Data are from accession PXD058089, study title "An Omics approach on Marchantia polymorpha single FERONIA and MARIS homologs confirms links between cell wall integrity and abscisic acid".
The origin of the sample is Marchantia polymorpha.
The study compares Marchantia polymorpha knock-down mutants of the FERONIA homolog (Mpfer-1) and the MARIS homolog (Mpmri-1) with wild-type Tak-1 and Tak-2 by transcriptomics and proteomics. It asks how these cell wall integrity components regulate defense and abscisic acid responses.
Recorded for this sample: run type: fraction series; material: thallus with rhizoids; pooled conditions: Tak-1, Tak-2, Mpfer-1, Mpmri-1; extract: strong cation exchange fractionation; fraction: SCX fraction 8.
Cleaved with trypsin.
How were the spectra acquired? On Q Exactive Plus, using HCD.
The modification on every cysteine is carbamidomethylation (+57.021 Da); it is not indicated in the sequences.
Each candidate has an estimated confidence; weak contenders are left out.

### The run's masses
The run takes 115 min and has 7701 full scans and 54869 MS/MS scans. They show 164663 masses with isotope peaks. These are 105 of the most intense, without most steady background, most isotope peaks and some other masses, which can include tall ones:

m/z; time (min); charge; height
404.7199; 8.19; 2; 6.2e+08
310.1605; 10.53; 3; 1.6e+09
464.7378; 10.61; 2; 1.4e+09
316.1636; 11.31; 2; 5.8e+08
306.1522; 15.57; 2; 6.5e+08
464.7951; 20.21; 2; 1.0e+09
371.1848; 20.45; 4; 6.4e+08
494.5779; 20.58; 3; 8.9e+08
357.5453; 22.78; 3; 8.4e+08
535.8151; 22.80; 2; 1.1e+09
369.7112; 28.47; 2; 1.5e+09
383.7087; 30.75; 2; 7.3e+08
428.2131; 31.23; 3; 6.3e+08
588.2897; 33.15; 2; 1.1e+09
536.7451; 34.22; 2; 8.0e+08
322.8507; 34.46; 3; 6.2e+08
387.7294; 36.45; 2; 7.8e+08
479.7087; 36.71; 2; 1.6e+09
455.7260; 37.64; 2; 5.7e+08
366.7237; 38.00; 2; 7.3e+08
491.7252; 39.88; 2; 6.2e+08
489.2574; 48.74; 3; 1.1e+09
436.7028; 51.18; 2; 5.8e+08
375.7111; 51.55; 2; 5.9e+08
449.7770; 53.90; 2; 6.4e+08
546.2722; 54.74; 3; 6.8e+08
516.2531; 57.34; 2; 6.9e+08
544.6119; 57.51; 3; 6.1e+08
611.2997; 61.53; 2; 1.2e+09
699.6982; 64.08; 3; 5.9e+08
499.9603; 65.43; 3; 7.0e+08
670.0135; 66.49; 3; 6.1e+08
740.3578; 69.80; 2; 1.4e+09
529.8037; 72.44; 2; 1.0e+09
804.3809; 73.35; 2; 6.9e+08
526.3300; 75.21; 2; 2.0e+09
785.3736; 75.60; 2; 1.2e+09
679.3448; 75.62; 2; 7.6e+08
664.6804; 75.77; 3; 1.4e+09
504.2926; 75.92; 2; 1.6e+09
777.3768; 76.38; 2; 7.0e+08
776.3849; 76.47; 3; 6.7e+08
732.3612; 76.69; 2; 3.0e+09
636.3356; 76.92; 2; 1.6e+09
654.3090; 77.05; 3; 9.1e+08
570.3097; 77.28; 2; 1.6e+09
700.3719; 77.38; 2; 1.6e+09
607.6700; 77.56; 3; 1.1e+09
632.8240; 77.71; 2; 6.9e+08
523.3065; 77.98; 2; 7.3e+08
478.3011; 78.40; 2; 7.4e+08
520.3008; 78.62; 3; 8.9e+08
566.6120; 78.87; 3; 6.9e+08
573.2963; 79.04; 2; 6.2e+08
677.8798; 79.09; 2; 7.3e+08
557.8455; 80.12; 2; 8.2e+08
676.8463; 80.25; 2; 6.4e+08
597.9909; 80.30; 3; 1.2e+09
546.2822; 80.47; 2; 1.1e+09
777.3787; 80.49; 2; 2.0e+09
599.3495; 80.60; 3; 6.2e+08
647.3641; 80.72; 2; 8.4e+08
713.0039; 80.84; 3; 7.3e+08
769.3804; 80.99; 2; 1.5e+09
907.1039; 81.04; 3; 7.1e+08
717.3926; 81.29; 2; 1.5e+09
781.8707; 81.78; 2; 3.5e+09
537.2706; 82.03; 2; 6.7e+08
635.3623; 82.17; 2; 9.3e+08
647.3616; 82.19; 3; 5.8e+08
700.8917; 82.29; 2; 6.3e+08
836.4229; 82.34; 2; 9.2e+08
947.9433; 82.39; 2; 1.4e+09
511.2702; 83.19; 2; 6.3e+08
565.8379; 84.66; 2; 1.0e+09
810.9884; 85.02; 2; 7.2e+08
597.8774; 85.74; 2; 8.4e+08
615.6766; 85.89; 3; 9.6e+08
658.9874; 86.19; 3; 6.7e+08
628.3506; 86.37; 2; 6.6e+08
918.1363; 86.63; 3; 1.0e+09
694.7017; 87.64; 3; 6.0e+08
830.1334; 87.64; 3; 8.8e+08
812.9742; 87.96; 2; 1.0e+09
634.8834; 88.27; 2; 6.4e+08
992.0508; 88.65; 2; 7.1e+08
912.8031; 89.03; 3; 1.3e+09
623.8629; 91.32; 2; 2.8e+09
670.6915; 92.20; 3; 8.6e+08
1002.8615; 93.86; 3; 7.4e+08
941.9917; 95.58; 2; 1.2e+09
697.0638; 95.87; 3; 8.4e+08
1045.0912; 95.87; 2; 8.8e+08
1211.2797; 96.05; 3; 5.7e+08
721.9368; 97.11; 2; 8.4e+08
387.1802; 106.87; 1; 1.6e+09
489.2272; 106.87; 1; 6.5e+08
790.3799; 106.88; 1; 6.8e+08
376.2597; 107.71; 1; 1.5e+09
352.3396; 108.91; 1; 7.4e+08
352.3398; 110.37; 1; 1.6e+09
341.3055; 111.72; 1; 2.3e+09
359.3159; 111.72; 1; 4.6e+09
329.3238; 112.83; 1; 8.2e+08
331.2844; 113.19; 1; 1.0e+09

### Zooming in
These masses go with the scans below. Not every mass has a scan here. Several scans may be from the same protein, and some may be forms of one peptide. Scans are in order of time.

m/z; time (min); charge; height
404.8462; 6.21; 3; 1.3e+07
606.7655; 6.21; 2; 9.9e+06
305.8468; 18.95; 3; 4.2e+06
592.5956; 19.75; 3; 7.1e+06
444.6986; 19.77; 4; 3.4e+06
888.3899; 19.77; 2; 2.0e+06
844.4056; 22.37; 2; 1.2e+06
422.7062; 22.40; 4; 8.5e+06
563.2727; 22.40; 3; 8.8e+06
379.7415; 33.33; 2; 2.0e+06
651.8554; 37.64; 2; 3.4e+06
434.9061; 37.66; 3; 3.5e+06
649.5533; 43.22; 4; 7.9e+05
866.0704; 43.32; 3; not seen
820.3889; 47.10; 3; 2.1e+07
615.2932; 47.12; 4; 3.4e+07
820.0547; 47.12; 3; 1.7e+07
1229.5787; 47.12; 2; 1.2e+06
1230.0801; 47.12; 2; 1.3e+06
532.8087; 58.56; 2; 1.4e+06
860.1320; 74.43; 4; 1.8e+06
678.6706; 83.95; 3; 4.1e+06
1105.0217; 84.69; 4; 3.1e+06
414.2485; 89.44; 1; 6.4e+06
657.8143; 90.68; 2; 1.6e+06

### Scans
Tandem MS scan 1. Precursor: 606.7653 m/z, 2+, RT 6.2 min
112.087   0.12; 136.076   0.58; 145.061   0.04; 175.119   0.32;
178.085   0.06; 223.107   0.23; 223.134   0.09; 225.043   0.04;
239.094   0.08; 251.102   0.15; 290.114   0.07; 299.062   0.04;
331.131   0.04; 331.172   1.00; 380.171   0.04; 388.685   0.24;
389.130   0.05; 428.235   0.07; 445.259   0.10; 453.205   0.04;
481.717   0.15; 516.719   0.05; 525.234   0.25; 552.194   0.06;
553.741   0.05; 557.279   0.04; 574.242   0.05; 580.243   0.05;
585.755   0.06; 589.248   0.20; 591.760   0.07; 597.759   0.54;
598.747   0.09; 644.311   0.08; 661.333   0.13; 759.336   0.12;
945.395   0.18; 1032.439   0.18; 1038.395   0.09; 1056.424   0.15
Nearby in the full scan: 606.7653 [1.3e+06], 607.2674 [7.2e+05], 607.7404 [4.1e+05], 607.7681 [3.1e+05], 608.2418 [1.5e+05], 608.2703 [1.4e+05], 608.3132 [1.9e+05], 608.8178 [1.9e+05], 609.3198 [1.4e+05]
Candidate peptides:
* YSGEDSENRR 0.99
Protein: Uncharacterized protein (AXG93_1998s1250, A0A176VPV7)
Assignments: 112.087 -> Imm-R-NH3; 136.076 -> Imm-Y; 145.061 -> internal SG; 175.119 -> y1; 223.107 -> a2; 251.102 -> b2; 290.114 -> b3-H2O; 331.172 -> y5++; 380.171 -> y6-NH3++; 388.685 -> y6++; 389.130 -> internal SGED; 428.235 -> y3-NH3; 445.259 -> y3; 453.205 -> y7++; 481.717 -> y8++; 516.719 -> y9-NH3++; 525.234 -> y9++; 552.194 -> b5; 557.279 -> y4-NH3; 597.759 -> precursor-H2O++; 644.311 -> y5-NH3; 661.333 -> y5; 759.336 -> y6-NH3; 945.395 -> y8-NH3; 1032.439 -> y9-NH3; 1038.395 -> b9

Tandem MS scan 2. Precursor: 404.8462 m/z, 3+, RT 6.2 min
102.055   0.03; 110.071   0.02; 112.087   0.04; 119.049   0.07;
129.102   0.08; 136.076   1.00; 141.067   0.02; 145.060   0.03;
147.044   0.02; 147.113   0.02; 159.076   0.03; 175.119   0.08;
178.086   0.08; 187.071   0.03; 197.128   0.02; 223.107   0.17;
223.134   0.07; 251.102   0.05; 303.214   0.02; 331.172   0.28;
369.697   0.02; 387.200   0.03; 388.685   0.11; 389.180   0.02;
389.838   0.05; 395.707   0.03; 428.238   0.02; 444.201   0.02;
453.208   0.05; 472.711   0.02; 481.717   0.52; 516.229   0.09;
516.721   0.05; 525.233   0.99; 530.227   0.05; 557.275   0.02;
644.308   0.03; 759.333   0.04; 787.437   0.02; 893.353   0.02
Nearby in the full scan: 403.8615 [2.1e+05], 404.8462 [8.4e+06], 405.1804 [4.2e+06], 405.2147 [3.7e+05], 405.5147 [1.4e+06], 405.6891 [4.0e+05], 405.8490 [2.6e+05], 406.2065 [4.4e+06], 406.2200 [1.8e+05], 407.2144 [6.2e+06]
Same neutral mass as scan 1, at another charge and at about the same time. Shared peaks include that scan's b2, y1, y5++, y6++, y7++, y8++ and y9++.
Candidate peptides:
* YSGEDSENRR 0.99
Protein: Uncharacterized protein (AXG93_1998s1250, A0A176VPV7)
Assignments: 102.055 -> Imm-E; 112.087 -> Imm-R-NH3; 136.076 -> Imm-Y; 145.060 -> internal SG; 159.076 -> internal GE-CO; 175.119 -> y1; 187.071 -> internal GE; 223.107 -> a2; 223.134 -> y3++; 251.102 -> b2; 331.172 -> y5++; 388.685 -> y6++; 428.238 -> y3-NH3; 444.201 -> y7-H2O++; 453.208 -> y7++; 472.711 -> y8-H2O++; 481.717 -> y8++; 516.229 -> y9-H2O++; 516.721 -> y9-NH3++; 525.233 -> y9++; 557.275 -> y4-NH3; 644.308 -> y5-NH3; 759.333 -> y6-NH3

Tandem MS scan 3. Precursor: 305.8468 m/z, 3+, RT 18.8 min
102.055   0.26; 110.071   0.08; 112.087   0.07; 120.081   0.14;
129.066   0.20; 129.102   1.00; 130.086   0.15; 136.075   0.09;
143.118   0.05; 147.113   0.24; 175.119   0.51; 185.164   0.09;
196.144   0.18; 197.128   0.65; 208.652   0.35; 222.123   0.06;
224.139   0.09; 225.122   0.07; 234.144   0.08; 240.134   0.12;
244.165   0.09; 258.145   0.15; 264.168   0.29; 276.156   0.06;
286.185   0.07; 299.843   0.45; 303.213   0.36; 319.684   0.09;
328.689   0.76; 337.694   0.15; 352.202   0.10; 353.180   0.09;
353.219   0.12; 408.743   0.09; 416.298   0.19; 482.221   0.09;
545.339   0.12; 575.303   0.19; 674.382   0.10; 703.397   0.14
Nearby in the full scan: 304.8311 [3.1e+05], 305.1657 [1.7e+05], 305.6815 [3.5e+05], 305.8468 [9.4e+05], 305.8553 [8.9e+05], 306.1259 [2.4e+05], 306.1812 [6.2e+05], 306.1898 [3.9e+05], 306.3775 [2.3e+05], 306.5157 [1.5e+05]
Candidate peptides:
* QIEELKR 0.95
Protein: Pep3/Vps18/deep orange domain-containing protein (Mp_4g11360, A0AAF6B8S4)
Assignments: 102.055 -> Imm-E; 112.087 -> Imm-R-NH3; 175.119 -> y1; 208.652 -> y3++; 224.139 -> b2-H2O; 225.122 -> b2-NH3; 264.168 -> y4-H2O++; 286.185 -> y2-NH3; 299.843 -> precursor-H2O+++; 303.213 -> y2; 328.689 -> y5-H2O++; 337.694 -> y5++; 353.180 -> b3-H2O; 416.298 -> y3; 482.221 -> b4-H2O; 545.339 -> y4; 674.382 -> y5

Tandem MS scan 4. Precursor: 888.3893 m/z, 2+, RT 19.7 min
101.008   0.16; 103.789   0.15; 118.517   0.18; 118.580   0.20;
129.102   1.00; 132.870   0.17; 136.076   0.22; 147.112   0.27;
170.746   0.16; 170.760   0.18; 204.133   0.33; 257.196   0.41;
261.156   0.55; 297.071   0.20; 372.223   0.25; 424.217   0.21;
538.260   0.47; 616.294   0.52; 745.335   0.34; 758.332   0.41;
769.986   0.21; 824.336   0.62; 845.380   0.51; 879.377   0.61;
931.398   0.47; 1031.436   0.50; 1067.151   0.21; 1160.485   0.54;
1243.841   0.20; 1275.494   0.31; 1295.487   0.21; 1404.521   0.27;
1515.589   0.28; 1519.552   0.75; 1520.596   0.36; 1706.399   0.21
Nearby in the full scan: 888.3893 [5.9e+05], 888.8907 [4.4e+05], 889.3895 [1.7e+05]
Candidate peptides:
* KKDEDEGESGYGGYGGK 0.99
Protein: Uncharacterized protein (AXG93_1998s1250, A0A176VPV7)
Assignments: 129.102 -> y1-H2O; 136.076 -> Imm-Y; 147.112 -> y1; 204.133 -> y2; 257.196 -> b2; 261.156 -> y3; 372.223 -> b3; 424.217 -> y4; 538.260 -> y6; 616.294 -> b5; 745.335 -> b6; 758.332 -> y8; 824.336 -> y16++; 845.380 -> y9; 879.377 -> precursor-H2O++; 931.398 -> b8; 1031.436 -> y11; 1160.485 -> y12; 1275.494 -> y13; 1519.552 -> y15

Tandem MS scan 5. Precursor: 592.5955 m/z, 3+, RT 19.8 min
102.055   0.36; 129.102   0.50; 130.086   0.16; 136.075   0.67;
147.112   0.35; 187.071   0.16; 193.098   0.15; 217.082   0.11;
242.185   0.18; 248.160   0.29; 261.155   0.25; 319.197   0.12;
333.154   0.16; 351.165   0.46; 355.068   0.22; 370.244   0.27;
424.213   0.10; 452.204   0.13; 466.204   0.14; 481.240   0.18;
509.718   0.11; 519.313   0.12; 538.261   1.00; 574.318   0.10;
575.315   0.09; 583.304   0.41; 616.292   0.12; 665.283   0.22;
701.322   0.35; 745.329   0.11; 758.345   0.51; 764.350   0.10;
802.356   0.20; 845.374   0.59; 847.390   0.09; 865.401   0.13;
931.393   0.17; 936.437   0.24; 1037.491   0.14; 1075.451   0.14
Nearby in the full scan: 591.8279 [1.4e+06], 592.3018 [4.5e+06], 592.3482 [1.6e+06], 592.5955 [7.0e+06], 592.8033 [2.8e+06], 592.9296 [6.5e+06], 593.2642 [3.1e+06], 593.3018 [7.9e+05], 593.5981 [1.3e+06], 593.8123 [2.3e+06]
The same neutral mass as scan 4, at another charge and at about the same time. Shared peaks include scan 4's b6, b8, y1, y3, y4, y6, y8 and y9.
Candidate peptides:
* KKDEDEGESGYGGYGGK 0.99
Protein: Uncharacterized protein (AXG93_1998s1250, A0A176VPV7)
Assignments: 102.055 -> Imm-E; 129.102 -> b2++; 130.086 -> y1-NH3; 136.075 -> Imm-Y; 147.112 -> y1; 187.071 -> internal EG; 217.082 -> internal ES; 261.155 -> y3; 351.165 -> y7++; 424.213 -> y4; 466.204 -> b8++; 481.240 -> y5; 509.718 -> b9++; 538.261 -> y6; 616.292 -> b5; 701.322 -> y7; 745.329 -> b6; 758.345 -> y8; 802.356 -> b7; 845.374 -> y9; 931.393 -> b8; 1075.451 -> b10

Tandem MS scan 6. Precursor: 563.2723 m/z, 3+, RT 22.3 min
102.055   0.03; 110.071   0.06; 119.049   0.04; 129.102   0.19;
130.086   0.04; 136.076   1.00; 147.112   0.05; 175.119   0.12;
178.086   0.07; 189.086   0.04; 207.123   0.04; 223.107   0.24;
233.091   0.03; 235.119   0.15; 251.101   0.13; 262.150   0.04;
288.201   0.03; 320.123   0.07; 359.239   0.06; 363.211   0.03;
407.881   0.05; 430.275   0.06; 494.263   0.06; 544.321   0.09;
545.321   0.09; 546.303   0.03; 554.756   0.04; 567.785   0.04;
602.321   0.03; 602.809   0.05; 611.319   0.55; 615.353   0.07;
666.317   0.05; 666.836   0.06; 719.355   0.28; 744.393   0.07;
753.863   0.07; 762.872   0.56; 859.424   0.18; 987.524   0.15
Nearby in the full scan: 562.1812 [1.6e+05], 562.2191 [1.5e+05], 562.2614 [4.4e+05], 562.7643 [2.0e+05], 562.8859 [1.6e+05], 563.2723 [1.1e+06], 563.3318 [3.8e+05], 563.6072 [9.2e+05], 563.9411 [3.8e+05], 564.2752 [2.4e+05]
Candidate peptides:
* YSSEPHKDEANAAIR 0.99
Protein: Pep3/Vps18/deep orange domain-containing protein (Mp_4g11360, A0AAF6B8S4)
Assignments: 102.055 -> Imm-E; 110.071 -> Imm-H; 136.076 -> Imm-Y; 175.119 -> y1; 207.123 -> internal PH-CO; 223.107 -> a2; 233.091 -> b2-H2O; 235.119 -> internal PH; 251.101 -> b2; 288.201 -> y2; 320.123 -> b3-H2O; 359.239 -> y3; 363.211 -> internal PHK; 430.275 -> y4; 494.263 -> y9++; 544.321 -> y5; 602.809 -> y11-NH3++; 611.319 -> y11++; 615.353 -> y6; 666.836 -> y12-H2O++; 719.355 -> y13++; 744.393 -> y7; 753.863 -> y14-H2O++; 762.872 -> y14++; 859.424 -> y8; 987.524 -> y9

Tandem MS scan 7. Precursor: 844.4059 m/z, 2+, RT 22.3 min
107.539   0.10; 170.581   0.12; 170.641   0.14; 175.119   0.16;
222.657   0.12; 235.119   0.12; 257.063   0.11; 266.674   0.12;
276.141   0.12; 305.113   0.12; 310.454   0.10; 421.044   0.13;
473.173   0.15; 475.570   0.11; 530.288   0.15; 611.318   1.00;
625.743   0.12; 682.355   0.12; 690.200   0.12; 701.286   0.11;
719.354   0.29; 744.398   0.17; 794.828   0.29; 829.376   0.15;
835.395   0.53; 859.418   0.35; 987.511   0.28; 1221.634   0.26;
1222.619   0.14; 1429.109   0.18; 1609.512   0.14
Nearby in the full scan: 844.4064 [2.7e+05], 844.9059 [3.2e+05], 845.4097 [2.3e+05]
The same neutral mass as scan 6, at another charge and at about the same time. Recurring here: that scan's y1, y7, y8, y9, y11++ and y13++.
Candidate peptides:
* YSSEPHKDEANAAIR 0.90
Protein: Pep3/Vps18/deep orange domain-containing protein (Mp_4g11360, A0AAF6B8S4)
Assignments: 175.119 -> y1; 235.119 -> internal PH; 611.318 -> y11++; 701.286 -> b6; 719.354 -> y13++; 744.398 -> y7; 829.376 -> b7; 835.395 -> precursor-H2O++; 859.418 -> y8; 987.511 -> y9; 1221.634 -> y11

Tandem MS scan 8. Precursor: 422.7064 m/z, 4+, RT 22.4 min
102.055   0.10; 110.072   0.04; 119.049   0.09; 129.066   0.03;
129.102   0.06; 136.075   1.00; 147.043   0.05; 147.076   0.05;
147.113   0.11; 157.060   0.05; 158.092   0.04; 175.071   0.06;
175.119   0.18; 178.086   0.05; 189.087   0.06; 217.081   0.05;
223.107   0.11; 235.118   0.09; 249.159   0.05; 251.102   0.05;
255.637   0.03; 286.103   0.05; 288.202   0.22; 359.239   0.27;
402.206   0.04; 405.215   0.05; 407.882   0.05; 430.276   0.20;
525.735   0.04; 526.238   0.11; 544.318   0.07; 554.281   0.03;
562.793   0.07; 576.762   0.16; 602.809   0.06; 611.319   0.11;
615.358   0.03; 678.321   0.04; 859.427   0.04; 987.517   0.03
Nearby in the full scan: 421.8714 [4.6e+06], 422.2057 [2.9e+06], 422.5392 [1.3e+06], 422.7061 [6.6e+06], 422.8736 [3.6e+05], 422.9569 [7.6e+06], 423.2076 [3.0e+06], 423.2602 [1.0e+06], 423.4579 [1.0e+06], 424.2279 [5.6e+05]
Same neutral mass as scan 7, at another charge and at about the same time. The peaks in common include that scan's y1, y8, y9 and y11++.
Candidate peptides:
* YSSEPHKDEANAAIR 0.99
Protein: Pep3/Vps18/deep orange domain-containing protein (Mp_4g11360, A0AAF6B8S4)
Assignments: 102.055 -> Imm-E; 110.072 -> Imm-H; 136.075 -> Imm-Y; 147.076 -> internal SS-CO; 157.060 -> internal SS-H2O; 158.092 -> y1-NH3; 175.071 -> internal SS; 175.119 -> y1; 189.087 -> internal SE-CO; 217.081 -> internal SE; 223.107 -> a2; 235.118 -> internal PH; 251.102 -> b2; 288.202 -> y2; 359.239 -> y3; 407.882 -> y11+++; 430.276 -> y4; 544.318 -> y5; 554.281 -> y10-NH3++; 562.793 -> y10++; 602.809 -> y11-NH3++; 611.319 -> y11++; 615.358 -> y6; 678.321 -> internal PHKDEA; 859.427 -> y8; 987.517 -> y9

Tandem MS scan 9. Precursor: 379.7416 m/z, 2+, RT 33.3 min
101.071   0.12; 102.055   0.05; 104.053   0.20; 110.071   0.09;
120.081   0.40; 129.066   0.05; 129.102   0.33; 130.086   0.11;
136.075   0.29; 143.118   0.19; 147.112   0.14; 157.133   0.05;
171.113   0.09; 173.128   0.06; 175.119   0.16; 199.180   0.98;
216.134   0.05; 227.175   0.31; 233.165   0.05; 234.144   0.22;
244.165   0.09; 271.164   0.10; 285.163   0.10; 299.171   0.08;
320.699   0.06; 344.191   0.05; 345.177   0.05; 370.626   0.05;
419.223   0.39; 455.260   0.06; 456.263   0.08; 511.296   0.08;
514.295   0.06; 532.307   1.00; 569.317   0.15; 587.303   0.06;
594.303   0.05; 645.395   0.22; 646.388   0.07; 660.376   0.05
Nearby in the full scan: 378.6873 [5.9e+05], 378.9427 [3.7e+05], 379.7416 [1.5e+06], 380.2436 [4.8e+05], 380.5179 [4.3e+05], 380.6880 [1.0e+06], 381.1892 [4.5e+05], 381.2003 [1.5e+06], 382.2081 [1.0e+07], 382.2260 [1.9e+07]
Candidate peptides:
* LLLGQSK 0.90
Protein: Pep3/Vps18/deep orange domain-containing protein (Mp_4g11360, A0AAF6B8S4)
Assignments: 101.071 -> Imm-Q; 129.102 -> y1-H2O; 130.086 -> y1-NH3; 143.118 -> internal LG-CO; 147.112 -> y1; 171.113 -> internal LG; 199.180 -> a2; 216.134 -> y2-H2O; 227.175 -> b2; 234.144 -> y2; 299.171 -> internal LGQ; 344.191 -> y3-H2O; 345.177 -> y3-NH3; 419.223 -> y4; 514.295 -> y5-H2O; 532.307 -> y5; 645.395 -> y6

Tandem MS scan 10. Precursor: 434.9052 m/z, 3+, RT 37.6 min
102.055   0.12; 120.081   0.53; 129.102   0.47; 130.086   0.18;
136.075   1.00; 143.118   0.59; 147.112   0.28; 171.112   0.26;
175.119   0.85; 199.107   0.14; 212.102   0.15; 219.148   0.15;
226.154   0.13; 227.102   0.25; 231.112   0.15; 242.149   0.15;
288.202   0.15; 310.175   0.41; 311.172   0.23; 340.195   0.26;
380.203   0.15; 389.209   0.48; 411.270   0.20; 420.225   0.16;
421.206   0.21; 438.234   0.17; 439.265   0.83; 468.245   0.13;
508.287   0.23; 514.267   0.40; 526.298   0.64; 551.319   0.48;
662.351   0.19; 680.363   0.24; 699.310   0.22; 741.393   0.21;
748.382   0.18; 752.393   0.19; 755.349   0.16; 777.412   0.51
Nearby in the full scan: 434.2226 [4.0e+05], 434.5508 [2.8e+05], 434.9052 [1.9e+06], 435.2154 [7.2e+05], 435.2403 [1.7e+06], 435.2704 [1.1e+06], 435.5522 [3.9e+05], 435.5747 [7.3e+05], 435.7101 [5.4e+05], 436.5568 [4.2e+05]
Candidate peptides:
* KPNVSPELQYK 0.99
Protein: Pep3/Vps18/deep orange domain-containing protein (Mp_4g11360, A0AAF6B8S4)
Assignments: 102.055 -> Imm-E; 129.102 -> y1-H2O; 130.086 -> y1-NH3; 136.075 -> Imm-Y; 147.112 -> y1; 199.107 -> internal PE-CO; 212.102 -> internal PN; 226.154 -> b2; 227.102 -> internal PE; 242.149 -> internal LQ; 310.175 -> y2; 311.172 -> internal PNV; 340.195 -> b3; 380.203 -> y6-H2O++; 389.209 -> y6++; 411.270 -> a4; 420.225 -> y3-H2O; 421.206 -> y3-NH3; 438.234 -> y3; 439.265 -> b4; 468.245 -> internal PELQ; 508.287 -> b5-H2O; 526.298 -> b5; 551.319 -> y4; 662.351 -> y5-H2O; 680.363 -> y5; 752.393 -> b7; 777.412 -> y6

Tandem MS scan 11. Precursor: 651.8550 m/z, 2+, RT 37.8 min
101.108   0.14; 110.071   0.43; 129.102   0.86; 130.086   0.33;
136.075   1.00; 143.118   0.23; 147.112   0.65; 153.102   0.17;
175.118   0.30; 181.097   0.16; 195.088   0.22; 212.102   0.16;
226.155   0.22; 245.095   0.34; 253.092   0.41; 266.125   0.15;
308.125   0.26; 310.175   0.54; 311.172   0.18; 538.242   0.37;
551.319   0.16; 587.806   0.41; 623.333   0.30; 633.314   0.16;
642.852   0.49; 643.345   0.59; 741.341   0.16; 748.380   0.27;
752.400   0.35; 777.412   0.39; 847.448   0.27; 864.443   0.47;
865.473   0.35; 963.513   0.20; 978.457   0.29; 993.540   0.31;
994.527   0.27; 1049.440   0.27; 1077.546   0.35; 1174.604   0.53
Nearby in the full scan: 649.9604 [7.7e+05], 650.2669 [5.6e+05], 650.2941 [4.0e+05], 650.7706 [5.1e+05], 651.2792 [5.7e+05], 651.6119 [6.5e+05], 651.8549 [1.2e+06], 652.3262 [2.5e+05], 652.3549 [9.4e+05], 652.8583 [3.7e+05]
The same neutral mass as scan 10, at another charge and at about the same time. Shared peaks include scan 10's b2, b7, y1, y2, y4 and y6.
Candidate peptides:
* KPNVSPELQYK 0.99
Protein: Pep3/Vps18/deep orange domain-containing protein (Mp_4g11360, A0AAF6B8S4)
Assignments: 101.108 -> a1; 129.102 -> y1-H2O; 130.086 -> y1-NH3; 136.075 -> Imm-Y; 147.112 -> y1; 212.102 -> internal PN; 226.155 -> b2; 310.175 -> y2; 311.172 -> internal PNV; 551.319 -> y4; 587.806 -> y10++; 642.852 -> precursor-H2O++; 643.345 -> precursor-NH3++; 752.400 -> b7; 777.412 -> y6; 864.443 -> y7; 865.473 -> b8; 963.513 -> y8; 993.540 -> b9; 1077.546 -> y9; 1174.604 -> y10

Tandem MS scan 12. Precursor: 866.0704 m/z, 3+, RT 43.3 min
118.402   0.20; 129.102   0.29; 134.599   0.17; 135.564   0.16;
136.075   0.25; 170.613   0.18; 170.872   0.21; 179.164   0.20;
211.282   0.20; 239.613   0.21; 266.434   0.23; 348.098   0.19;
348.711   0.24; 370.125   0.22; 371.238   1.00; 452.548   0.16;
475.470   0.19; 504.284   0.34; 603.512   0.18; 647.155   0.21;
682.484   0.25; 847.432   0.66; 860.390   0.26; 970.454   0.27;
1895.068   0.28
Candidate peptides:
* KPASSTDDEATTGYSIDSTYGSGRK via the M+2 peak 0.60
* none of these 0.40
Protein: Uncharacterized protein (AXG93_1998s1250, A0A176VPV7), if the peptide is right
Assignments: 129.102 -> y1-H2O; 136.075 -> Imm-Y; 504.284 -> y5; 970.454 -> y9

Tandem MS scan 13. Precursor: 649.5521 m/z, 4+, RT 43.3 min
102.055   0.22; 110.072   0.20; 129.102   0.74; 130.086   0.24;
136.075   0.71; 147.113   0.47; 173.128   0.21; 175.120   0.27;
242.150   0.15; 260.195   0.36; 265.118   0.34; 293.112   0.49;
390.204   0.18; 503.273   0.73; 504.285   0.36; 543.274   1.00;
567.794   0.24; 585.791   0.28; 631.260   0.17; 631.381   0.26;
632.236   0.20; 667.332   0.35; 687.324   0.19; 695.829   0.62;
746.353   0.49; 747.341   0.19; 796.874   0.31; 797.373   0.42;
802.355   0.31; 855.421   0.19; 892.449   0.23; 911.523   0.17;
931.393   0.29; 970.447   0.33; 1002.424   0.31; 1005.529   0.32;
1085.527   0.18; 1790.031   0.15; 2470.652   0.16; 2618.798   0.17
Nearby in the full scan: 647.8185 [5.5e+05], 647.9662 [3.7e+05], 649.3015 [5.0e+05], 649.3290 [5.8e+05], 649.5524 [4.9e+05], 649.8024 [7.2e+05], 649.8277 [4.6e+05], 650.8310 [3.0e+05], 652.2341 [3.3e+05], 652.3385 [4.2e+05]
Candidate peptides:
* KPASSTDDEATTGYSIDSTYGSGRK via the M+1 peak 0.99
Protein: Uncharacterized protein (AXG93_1998s1250, A0A176VPV7)
Assignments: 102.055 -> Imm-E; 129.102 -> y1-H2O; 130.086 -> y1-NH3; 136.075 -> Imm-Y; 147.113 -> y1; 265.118 -> internal TY; 504.285 -> y5; 585.791 -> y11++; 687.324 -> b7; 695.829 -> y13++; 746.353 -> y14++; 796.874 -> y15++; 797.373 -> y15++ isotope; 802.355 -> b8; 855.421 -> y8; 931.393 -> b9; 970.447 -> y9; 1002.424 -> b10

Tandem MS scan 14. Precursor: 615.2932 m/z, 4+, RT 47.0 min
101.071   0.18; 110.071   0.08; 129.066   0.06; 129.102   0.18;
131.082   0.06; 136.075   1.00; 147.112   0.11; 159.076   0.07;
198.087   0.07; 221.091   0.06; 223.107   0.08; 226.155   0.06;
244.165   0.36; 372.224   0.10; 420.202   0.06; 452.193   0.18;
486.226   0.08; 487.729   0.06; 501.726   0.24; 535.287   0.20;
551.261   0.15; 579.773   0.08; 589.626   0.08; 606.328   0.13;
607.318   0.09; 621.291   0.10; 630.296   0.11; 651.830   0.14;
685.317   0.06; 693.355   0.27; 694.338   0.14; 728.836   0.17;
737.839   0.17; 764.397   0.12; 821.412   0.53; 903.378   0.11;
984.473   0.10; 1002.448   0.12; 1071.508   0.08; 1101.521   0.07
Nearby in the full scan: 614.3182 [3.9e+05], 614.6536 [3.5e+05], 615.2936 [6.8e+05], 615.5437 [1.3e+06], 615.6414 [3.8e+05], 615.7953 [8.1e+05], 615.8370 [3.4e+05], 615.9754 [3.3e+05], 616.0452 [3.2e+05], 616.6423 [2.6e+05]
Candidate peptides:
* KRTDGDDDVVGTQSYGASAYGAPK 0.99
Protein: Uncharacterized protein (AXG93_1998s1250, A0A176VPV7)
Assignments: 101.071 -> Imm-Q; 129.066 -> internal GA; 129.102 -> y1-H2O; 131.082 -> internal GT-CO; 136.075 -> Imm-Y; 147.112 -> y1; 159.076 -> internal GT; 221.091 -> internal YG; 226.155 -> y2-H2O; 244.165 -> y2; 372.224 -> y4; 452.193 -> b8++; 501.726 -> b9++; 535.287 -> y5; 551.261 -> b10++; 579.773 -> b11++; 606.328 -> y6; 621.291 -> b12-H2O++; 630.296 -> b12++; 685.317 -> b13-H2O++; 693.355 -> y7; 728.836 -> b14-H2O++; 737.839 -> b14++; 764.397 -> y8; 821.412 -> y9; 903.378 -> b8; 984.473 -> y10; 1002.448 -> b9; 1071.508 -> y11; 1101.521 -> b10

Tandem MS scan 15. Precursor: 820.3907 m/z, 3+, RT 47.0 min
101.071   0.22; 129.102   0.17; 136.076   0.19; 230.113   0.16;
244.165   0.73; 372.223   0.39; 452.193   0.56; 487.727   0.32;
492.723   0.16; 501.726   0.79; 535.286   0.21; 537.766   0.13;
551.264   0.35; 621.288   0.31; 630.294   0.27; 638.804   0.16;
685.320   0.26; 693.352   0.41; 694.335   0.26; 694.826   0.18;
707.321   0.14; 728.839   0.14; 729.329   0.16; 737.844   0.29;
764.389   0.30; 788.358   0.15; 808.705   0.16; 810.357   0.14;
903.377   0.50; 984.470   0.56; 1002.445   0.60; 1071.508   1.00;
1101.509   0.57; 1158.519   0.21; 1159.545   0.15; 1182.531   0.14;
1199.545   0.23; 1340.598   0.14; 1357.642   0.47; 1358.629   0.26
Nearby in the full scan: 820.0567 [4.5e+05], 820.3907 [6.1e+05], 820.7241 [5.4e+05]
Candidate peptides:
* KRTDGDDDVVGTQSYGASAYGAPK via the M+1 peak 0.99
Protein: Uncharacterized protein (AXG93_1998s1250, A0A176VPV7)
Assignments: 101.071 -> Imm-Q; 129.102 -> y1-H2O; 136.076 -> Imm-Y; 230.113 -> internal TQ; 244.165 -> y2; 372.223 -> y4; 452.193 -> b8++; 492.723 -> b9-H2O++; 501.726 -> b9++; 535.286 -> y5; 551.264 -> b10++; 621.288 -> b12-H2O++; 630.294 -> b12++; 685.320 -> b13-H2O++; 693.352 -> y7; 694.335 -> b13++; 728.839 -> b14-H2O++; 729.329 -> b14-NH3++; 737.844 -> b14++; 764.389 -> y8; 788.358 -> b7; 810.357 -> b15-H2O++; 903.377 -> b8; 984.470 -> y10; 1002.445 -> b9; 1071.508 -> y11; 1101.509 -> b10; 1158.519 -> b11; 1182.531 -> y12-NH3; 1340.598 -> y14-NH3; 1357.642 -> y14

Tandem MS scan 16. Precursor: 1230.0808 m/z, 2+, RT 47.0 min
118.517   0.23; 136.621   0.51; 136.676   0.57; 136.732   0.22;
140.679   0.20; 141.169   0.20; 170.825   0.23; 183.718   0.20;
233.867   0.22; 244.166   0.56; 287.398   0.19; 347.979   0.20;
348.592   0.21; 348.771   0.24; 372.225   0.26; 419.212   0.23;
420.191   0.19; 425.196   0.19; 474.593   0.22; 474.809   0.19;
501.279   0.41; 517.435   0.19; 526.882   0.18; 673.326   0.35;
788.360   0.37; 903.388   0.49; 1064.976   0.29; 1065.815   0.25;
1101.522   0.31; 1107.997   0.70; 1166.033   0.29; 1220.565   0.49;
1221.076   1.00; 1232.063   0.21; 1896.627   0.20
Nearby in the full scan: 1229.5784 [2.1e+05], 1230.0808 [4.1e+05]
Candidate peptides:
* KRTDGDDDVVGTQSYGASAYGAPK via the M+1 peak 0.90
Protein: Uncharacterized protein (AXG93_1998s1250, A0A176VPV7)
Assignments: 244.166 -> y2; 372.225 -> y4; 501.279 -> b4; 673.326 -> b6; 788.360 -> b7; 903.388 -> b8; 1101.522 -> b10; 1107.997 -> b22++; 1220.565 -> precursor-H2O++; 1221.076 -> precursor-NH3++

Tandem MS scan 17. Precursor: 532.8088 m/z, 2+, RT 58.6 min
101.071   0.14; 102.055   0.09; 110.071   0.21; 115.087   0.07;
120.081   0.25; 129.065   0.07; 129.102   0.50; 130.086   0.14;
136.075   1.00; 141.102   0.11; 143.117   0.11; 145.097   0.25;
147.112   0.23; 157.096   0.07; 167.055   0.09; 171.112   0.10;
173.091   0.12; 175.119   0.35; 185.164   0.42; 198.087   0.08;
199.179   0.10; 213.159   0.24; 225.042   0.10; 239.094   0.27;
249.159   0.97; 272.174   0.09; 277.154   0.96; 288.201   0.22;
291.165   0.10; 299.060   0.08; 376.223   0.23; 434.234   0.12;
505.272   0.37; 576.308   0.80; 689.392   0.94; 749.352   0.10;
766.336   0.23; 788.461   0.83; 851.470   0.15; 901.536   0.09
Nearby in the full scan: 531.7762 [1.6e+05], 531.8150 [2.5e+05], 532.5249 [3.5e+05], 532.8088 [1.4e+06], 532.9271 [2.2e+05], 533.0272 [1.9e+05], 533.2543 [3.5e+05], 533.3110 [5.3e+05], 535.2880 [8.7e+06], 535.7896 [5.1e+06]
Candidate peptides:
* YLVLAATASR 0.99
Protein: Pep3/Vps18/deep orange domain-containing protein (Mp_4g11360, A0AAF6B8S4)
Assignments: 136.075 -> Imm-Y; 145.097 -> internal AT-CO; 173.091 -> internal AT; 175.119 -> y1; 185.164 -> internal LV-CO; 213.159 -> internal LV; 249.159 -> a2; 277.154 -> b2; 376.223 -> b3; 434.234 -> y4; 505.272 -> y5; 576.308 -> y6; 689.392 -> y7; 788.461 -> y8; 901.536 -> y9

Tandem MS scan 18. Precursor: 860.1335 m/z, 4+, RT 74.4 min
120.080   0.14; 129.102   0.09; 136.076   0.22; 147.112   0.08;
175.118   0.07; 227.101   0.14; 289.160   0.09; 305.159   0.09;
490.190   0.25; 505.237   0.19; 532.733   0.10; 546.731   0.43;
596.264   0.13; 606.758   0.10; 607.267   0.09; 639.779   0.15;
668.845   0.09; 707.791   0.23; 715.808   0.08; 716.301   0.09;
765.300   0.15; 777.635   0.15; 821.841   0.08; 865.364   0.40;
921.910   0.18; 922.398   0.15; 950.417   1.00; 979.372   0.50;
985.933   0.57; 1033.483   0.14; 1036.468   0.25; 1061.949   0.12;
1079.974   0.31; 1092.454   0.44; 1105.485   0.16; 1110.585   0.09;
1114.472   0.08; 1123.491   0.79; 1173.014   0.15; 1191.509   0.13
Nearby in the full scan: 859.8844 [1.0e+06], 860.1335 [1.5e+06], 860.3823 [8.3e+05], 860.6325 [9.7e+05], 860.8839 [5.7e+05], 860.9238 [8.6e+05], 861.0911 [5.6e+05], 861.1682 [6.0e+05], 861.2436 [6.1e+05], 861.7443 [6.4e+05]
Candidate peptides:
* YGRNDDEELVSSTAGLSLDSDRYSGEDSENR via the M+1 peak 0.99
Protein: Uncharacterized protein (AXG93_1998s1250, A0A176VPV7)
Assignments: 136.076 -> Imm-Y; 175.118 -> y1; 289.160 -> y2; 490.190 -> b8++; 505.237 -> y4; 546.731 -> b9++; 596.264 -> b10++; 606.758 -> y10++; 639.779 -> b11++; 707.791 -> y12++; 765.300 -> y13++; 821.841 -> y14++; 865.364 -> y15++; 921.910 -> y16++; 950.417 -> y17++; 979.372 -> b8; 985.933 -> y18++; 1036.468 -> y19++; 1079.974 -> y20++; 1092.454 -> b9; 1114.472 -> y21-H2O++; 1123.491 -> y21++; 1173.014 -> y22++; 1191.509 -> b10

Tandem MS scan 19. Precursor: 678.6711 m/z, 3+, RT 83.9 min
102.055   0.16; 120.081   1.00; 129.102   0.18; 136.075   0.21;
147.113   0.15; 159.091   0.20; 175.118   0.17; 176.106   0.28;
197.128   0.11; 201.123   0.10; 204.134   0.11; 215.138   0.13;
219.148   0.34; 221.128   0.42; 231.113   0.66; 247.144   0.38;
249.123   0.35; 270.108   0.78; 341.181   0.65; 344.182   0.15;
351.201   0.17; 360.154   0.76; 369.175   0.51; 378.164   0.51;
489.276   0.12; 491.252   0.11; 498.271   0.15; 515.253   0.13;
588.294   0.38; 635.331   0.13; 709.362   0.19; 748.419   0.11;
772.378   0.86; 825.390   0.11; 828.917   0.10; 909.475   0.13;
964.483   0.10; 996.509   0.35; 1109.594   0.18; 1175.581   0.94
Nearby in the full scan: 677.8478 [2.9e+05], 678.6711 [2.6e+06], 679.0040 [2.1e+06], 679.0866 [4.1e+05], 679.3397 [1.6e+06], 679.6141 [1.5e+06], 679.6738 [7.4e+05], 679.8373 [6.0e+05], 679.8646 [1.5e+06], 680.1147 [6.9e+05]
Candidate peptides:
* FTELPGDVPNSELHFFGK 0.99
Protein: Pep3/Vps18/deep orange domain-containing protein (Mp_4g11360, A0AAF6B8S4)
Assignments: 102.055 -> Imm-E; 120.081 -> Imm-F; 129.102 -> y1-H2O; 147.113 -> y1; 176.106 -> y3++; 197.128 -> internal VP; 204.134 -> y2; 221.128 -> a2; 231.113 -> b2-H2O; 249.123 -> b2; 270.108 -> internal PGD; 344.182 -> internal TEL; 351.201 -> y3; 360.154 -> b3-H2O; 369.175 -> internal PGDV; 378.164 -> b3; 491.252 -> b4; 498.271 -> y4; 588.294 -> b5; 635.331 -> y5; 748.419 -> y6; 772.378 -> y14++; 828.917 -> y15++; 964.483 -> y8; 1175.581 -> y10

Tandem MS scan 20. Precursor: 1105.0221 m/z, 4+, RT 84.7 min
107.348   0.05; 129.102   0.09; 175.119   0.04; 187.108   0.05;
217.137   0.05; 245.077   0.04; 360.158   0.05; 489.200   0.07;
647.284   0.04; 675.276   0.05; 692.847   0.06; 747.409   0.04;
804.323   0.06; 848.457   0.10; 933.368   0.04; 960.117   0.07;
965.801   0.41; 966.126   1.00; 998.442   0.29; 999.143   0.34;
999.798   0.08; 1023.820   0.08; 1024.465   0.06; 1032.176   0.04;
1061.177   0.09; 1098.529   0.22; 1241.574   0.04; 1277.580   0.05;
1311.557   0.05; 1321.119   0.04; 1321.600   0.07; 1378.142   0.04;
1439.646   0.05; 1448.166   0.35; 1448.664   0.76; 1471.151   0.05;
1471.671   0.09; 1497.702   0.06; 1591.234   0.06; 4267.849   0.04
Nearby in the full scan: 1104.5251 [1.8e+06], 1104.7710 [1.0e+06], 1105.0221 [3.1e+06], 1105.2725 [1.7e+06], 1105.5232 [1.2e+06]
Candidate peptides:
* MLDEWEESTLSVVPASSAGNSNLPDREDGQVHDTPSFIQR via the M+3 peak 0.85
* none of these 0.15
Protein: Pep3/Vps18/deep orange domain-containing protein (Mp_4g11360, A0AAF6B8S4)
Assignments: 175.119 -> y1; 217.137 -> a2; 360.158 -> b3; 489.200 -> b4; 647.284 -> a5; 675.276 -> b5; 692.847 -> y12++; 747.409 -> y6; 804.323 -> b6; 848.457 -> y7; 933.368 -> b7; 965.801 -> y27+++; 1098.529 -> y31+++; 1241.574 -> y22++; 1439.646 -> y27-NH3++; 1448.166 -> y27++; 1448.664 -> y27++ isotope; 1497.702 -> y28++

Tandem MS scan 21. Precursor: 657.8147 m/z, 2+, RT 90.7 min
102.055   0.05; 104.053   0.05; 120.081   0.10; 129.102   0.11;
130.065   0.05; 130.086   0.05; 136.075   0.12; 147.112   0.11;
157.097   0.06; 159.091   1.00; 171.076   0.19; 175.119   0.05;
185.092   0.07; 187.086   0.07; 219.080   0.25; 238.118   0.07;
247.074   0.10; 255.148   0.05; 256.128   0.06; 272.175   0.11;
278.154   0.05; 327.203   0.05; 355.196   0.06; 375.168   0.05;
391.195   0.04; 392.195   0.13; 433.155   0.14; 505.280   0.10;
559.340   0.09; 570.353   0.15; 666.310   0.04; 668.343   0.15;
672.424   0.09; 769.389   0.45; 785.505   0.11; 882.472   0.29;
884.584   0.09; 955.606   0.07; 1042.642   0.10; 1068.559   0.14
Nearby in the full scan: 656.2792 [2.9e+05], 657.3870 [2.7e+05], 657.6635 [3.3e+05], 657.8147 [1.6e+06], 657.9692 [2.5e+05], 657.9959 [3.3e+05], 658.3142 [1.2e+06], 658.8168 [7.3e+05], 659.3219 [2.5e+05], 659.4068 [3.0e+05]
Candidate peptides:
* DMWLTYLNMK 0.99
Protein: Pep3/Vps18/deep orange domain-containing protein (Mp_4g11360, A0AAF6B8S4)
Assignments: 104.053 -> Imm-M; 129.102 -> y1-H2O; 130.086 -> y1-NH3; 136.075 -> Imm-Y; 147.112 -> y1; 159.091 -> Imm-W; 219.080 -> a2; 247.074 -> b2; 278.154 -> y2; 375.168 -> y3-NH3; 391.195 -> internal YLN; 392.195 -> y3; 433.155 -> b3; 505.280 -> y4; 668.343 -> y5; 769.389 -> y6; 882.472 -> y7; 1068.559 -> y8

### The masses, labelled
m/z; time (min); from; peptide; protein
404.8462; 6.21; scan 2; YSGEDSENRR; Uncharacterized protein (A0A176VPV7)
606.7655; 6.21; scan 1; YSGEDSENRR; Uncharacterized protein (A0A176VPV7)
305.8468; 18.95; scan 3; QIEELKR; Pep3/Vps18/deep orange domain-containing protein (A0AAF6B8S4)
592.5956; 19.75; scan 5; KKDEDEGESGYGGYGGK; Uncharacterized protein (A0A176VPV7)
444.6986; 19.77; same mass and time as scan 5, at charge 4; KKDEDEGESGYGGYGGK; Uncharacterized protein (A0A176VPV7)
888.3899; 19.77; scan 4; KKDEDEGESGYGGYGGK; Uncharacterized protein (A0A176VPV7)
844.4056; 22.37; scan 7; YSSEPHKDEANAAIR; Pep3/Vps18/deep orange domain-containing protein (A0AAF6B8S4)
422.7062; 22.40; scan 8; YSSEPHKDEANAAIR; Pep3/Vps18/deep orange domain-containing protein (A0AAF6B8S4)
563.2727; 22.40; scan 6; YSSEPHKDEANAAIR; Pep3/Vps18/deep orange domain-containing protein (A0AAF6B8S4)
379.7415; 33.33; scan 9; LLLGQSK; Pep3/Vps18/deep orange domain-containing protein (A0AAF6B8S4)
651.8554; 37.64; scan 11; KPNVSPELQYK; Pep3/Vps18/deep orange domain-containing protein (A0AAF6B8S4)
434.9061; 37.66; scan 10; KPNVSPELQYK; Pep3/Vps18/deep orange domain-containing protein (A0AAF6B8S4)
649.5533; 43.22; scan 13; KPASSTDDEATTGYSIDSTYGSGRK via the M+1 peak; Uncharacterized protein (A0A176VPV7)
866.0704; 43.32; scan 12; KPASSTDDEATTGYSIDSTYGSGRK via the M+2 peak (uncertain); Uncharacterized protein (A0A176VPV7), if the peptide is right
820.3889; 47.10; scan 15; KRTDGDDDVVGTQSYGASAYGAPK via the M+1 peak; Uncharacterized protein (A0A176VPV7)
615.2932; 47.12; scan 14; KRTDGDDDVVGTQSYGASAYGAPK; Uncharacterized protein (A0A176VPV7)
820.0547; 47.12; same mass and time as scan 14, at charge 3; KRTDGDDDVVGTQSYGASAYGAPK; Uncharacterized protein (A0A176VPV7)
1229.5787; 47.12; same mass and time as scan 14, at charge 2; KRTDGDDDVVGTQSYGASAYGAPK; Uncharacterized protein (A0A176VPV7)
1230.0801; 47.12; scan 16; KRTDGDDDVVGTQSYGASAYGAPK via the M+1 peak; Uncharacterized protein (A0A176VPV7)
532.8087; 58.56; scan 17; YLVLAATASR; Pep3/Vps18/deep orange domain-containing protein (A0AAF6B8S4)
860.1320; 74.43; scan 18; YGRNDDEELVSSTAGLSLDSDRYSGEDSENR via the M+1 peak; Uncharacterized protein (A0A176VPV7)
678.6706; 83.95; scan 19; FTELPGDVPNSELHFFGK; Pep3/Vps18/deep orange domain-containing protein (A0AAF6B8S4)
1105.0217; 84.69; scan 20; MLDEWEESTLSVVPASSAGNSNLPDREDGQVHDTPSFIQR via the M+3 peak; Pep3/Vps18/deep orange domain-containing protein (A0AAF6B8S4)
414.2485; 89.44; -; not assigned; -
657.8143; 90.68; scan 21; DMWLTYLNMK; Pep3/Vps18/deep orange domain-containing protein (A0AAF6B8S4)

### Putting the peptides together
- Scans 1, 2, 4, 5, 13, 14, 15, 16 and 18: 5 peptides of Uncharacterized protein (AXG93_1998s1250, A0A176VPV7). These scans cover residues 161-208, 253-269 and 414-445 of its 563 residues. Scan 12 may belong here too.
- Scans 3, 6, 7, 8, 9, 10, 11, 17, 19, 20 and 21: 8 peptides of Pep3/Vps18/deep orange domain-containing protein (Mp_4g11360, A0AAF6B8S4). These scans cover residues 1-40, 223-232, 256-273, 398-407, 508-514, 598-608, 643-657 and 837-843 of its 1031 residues.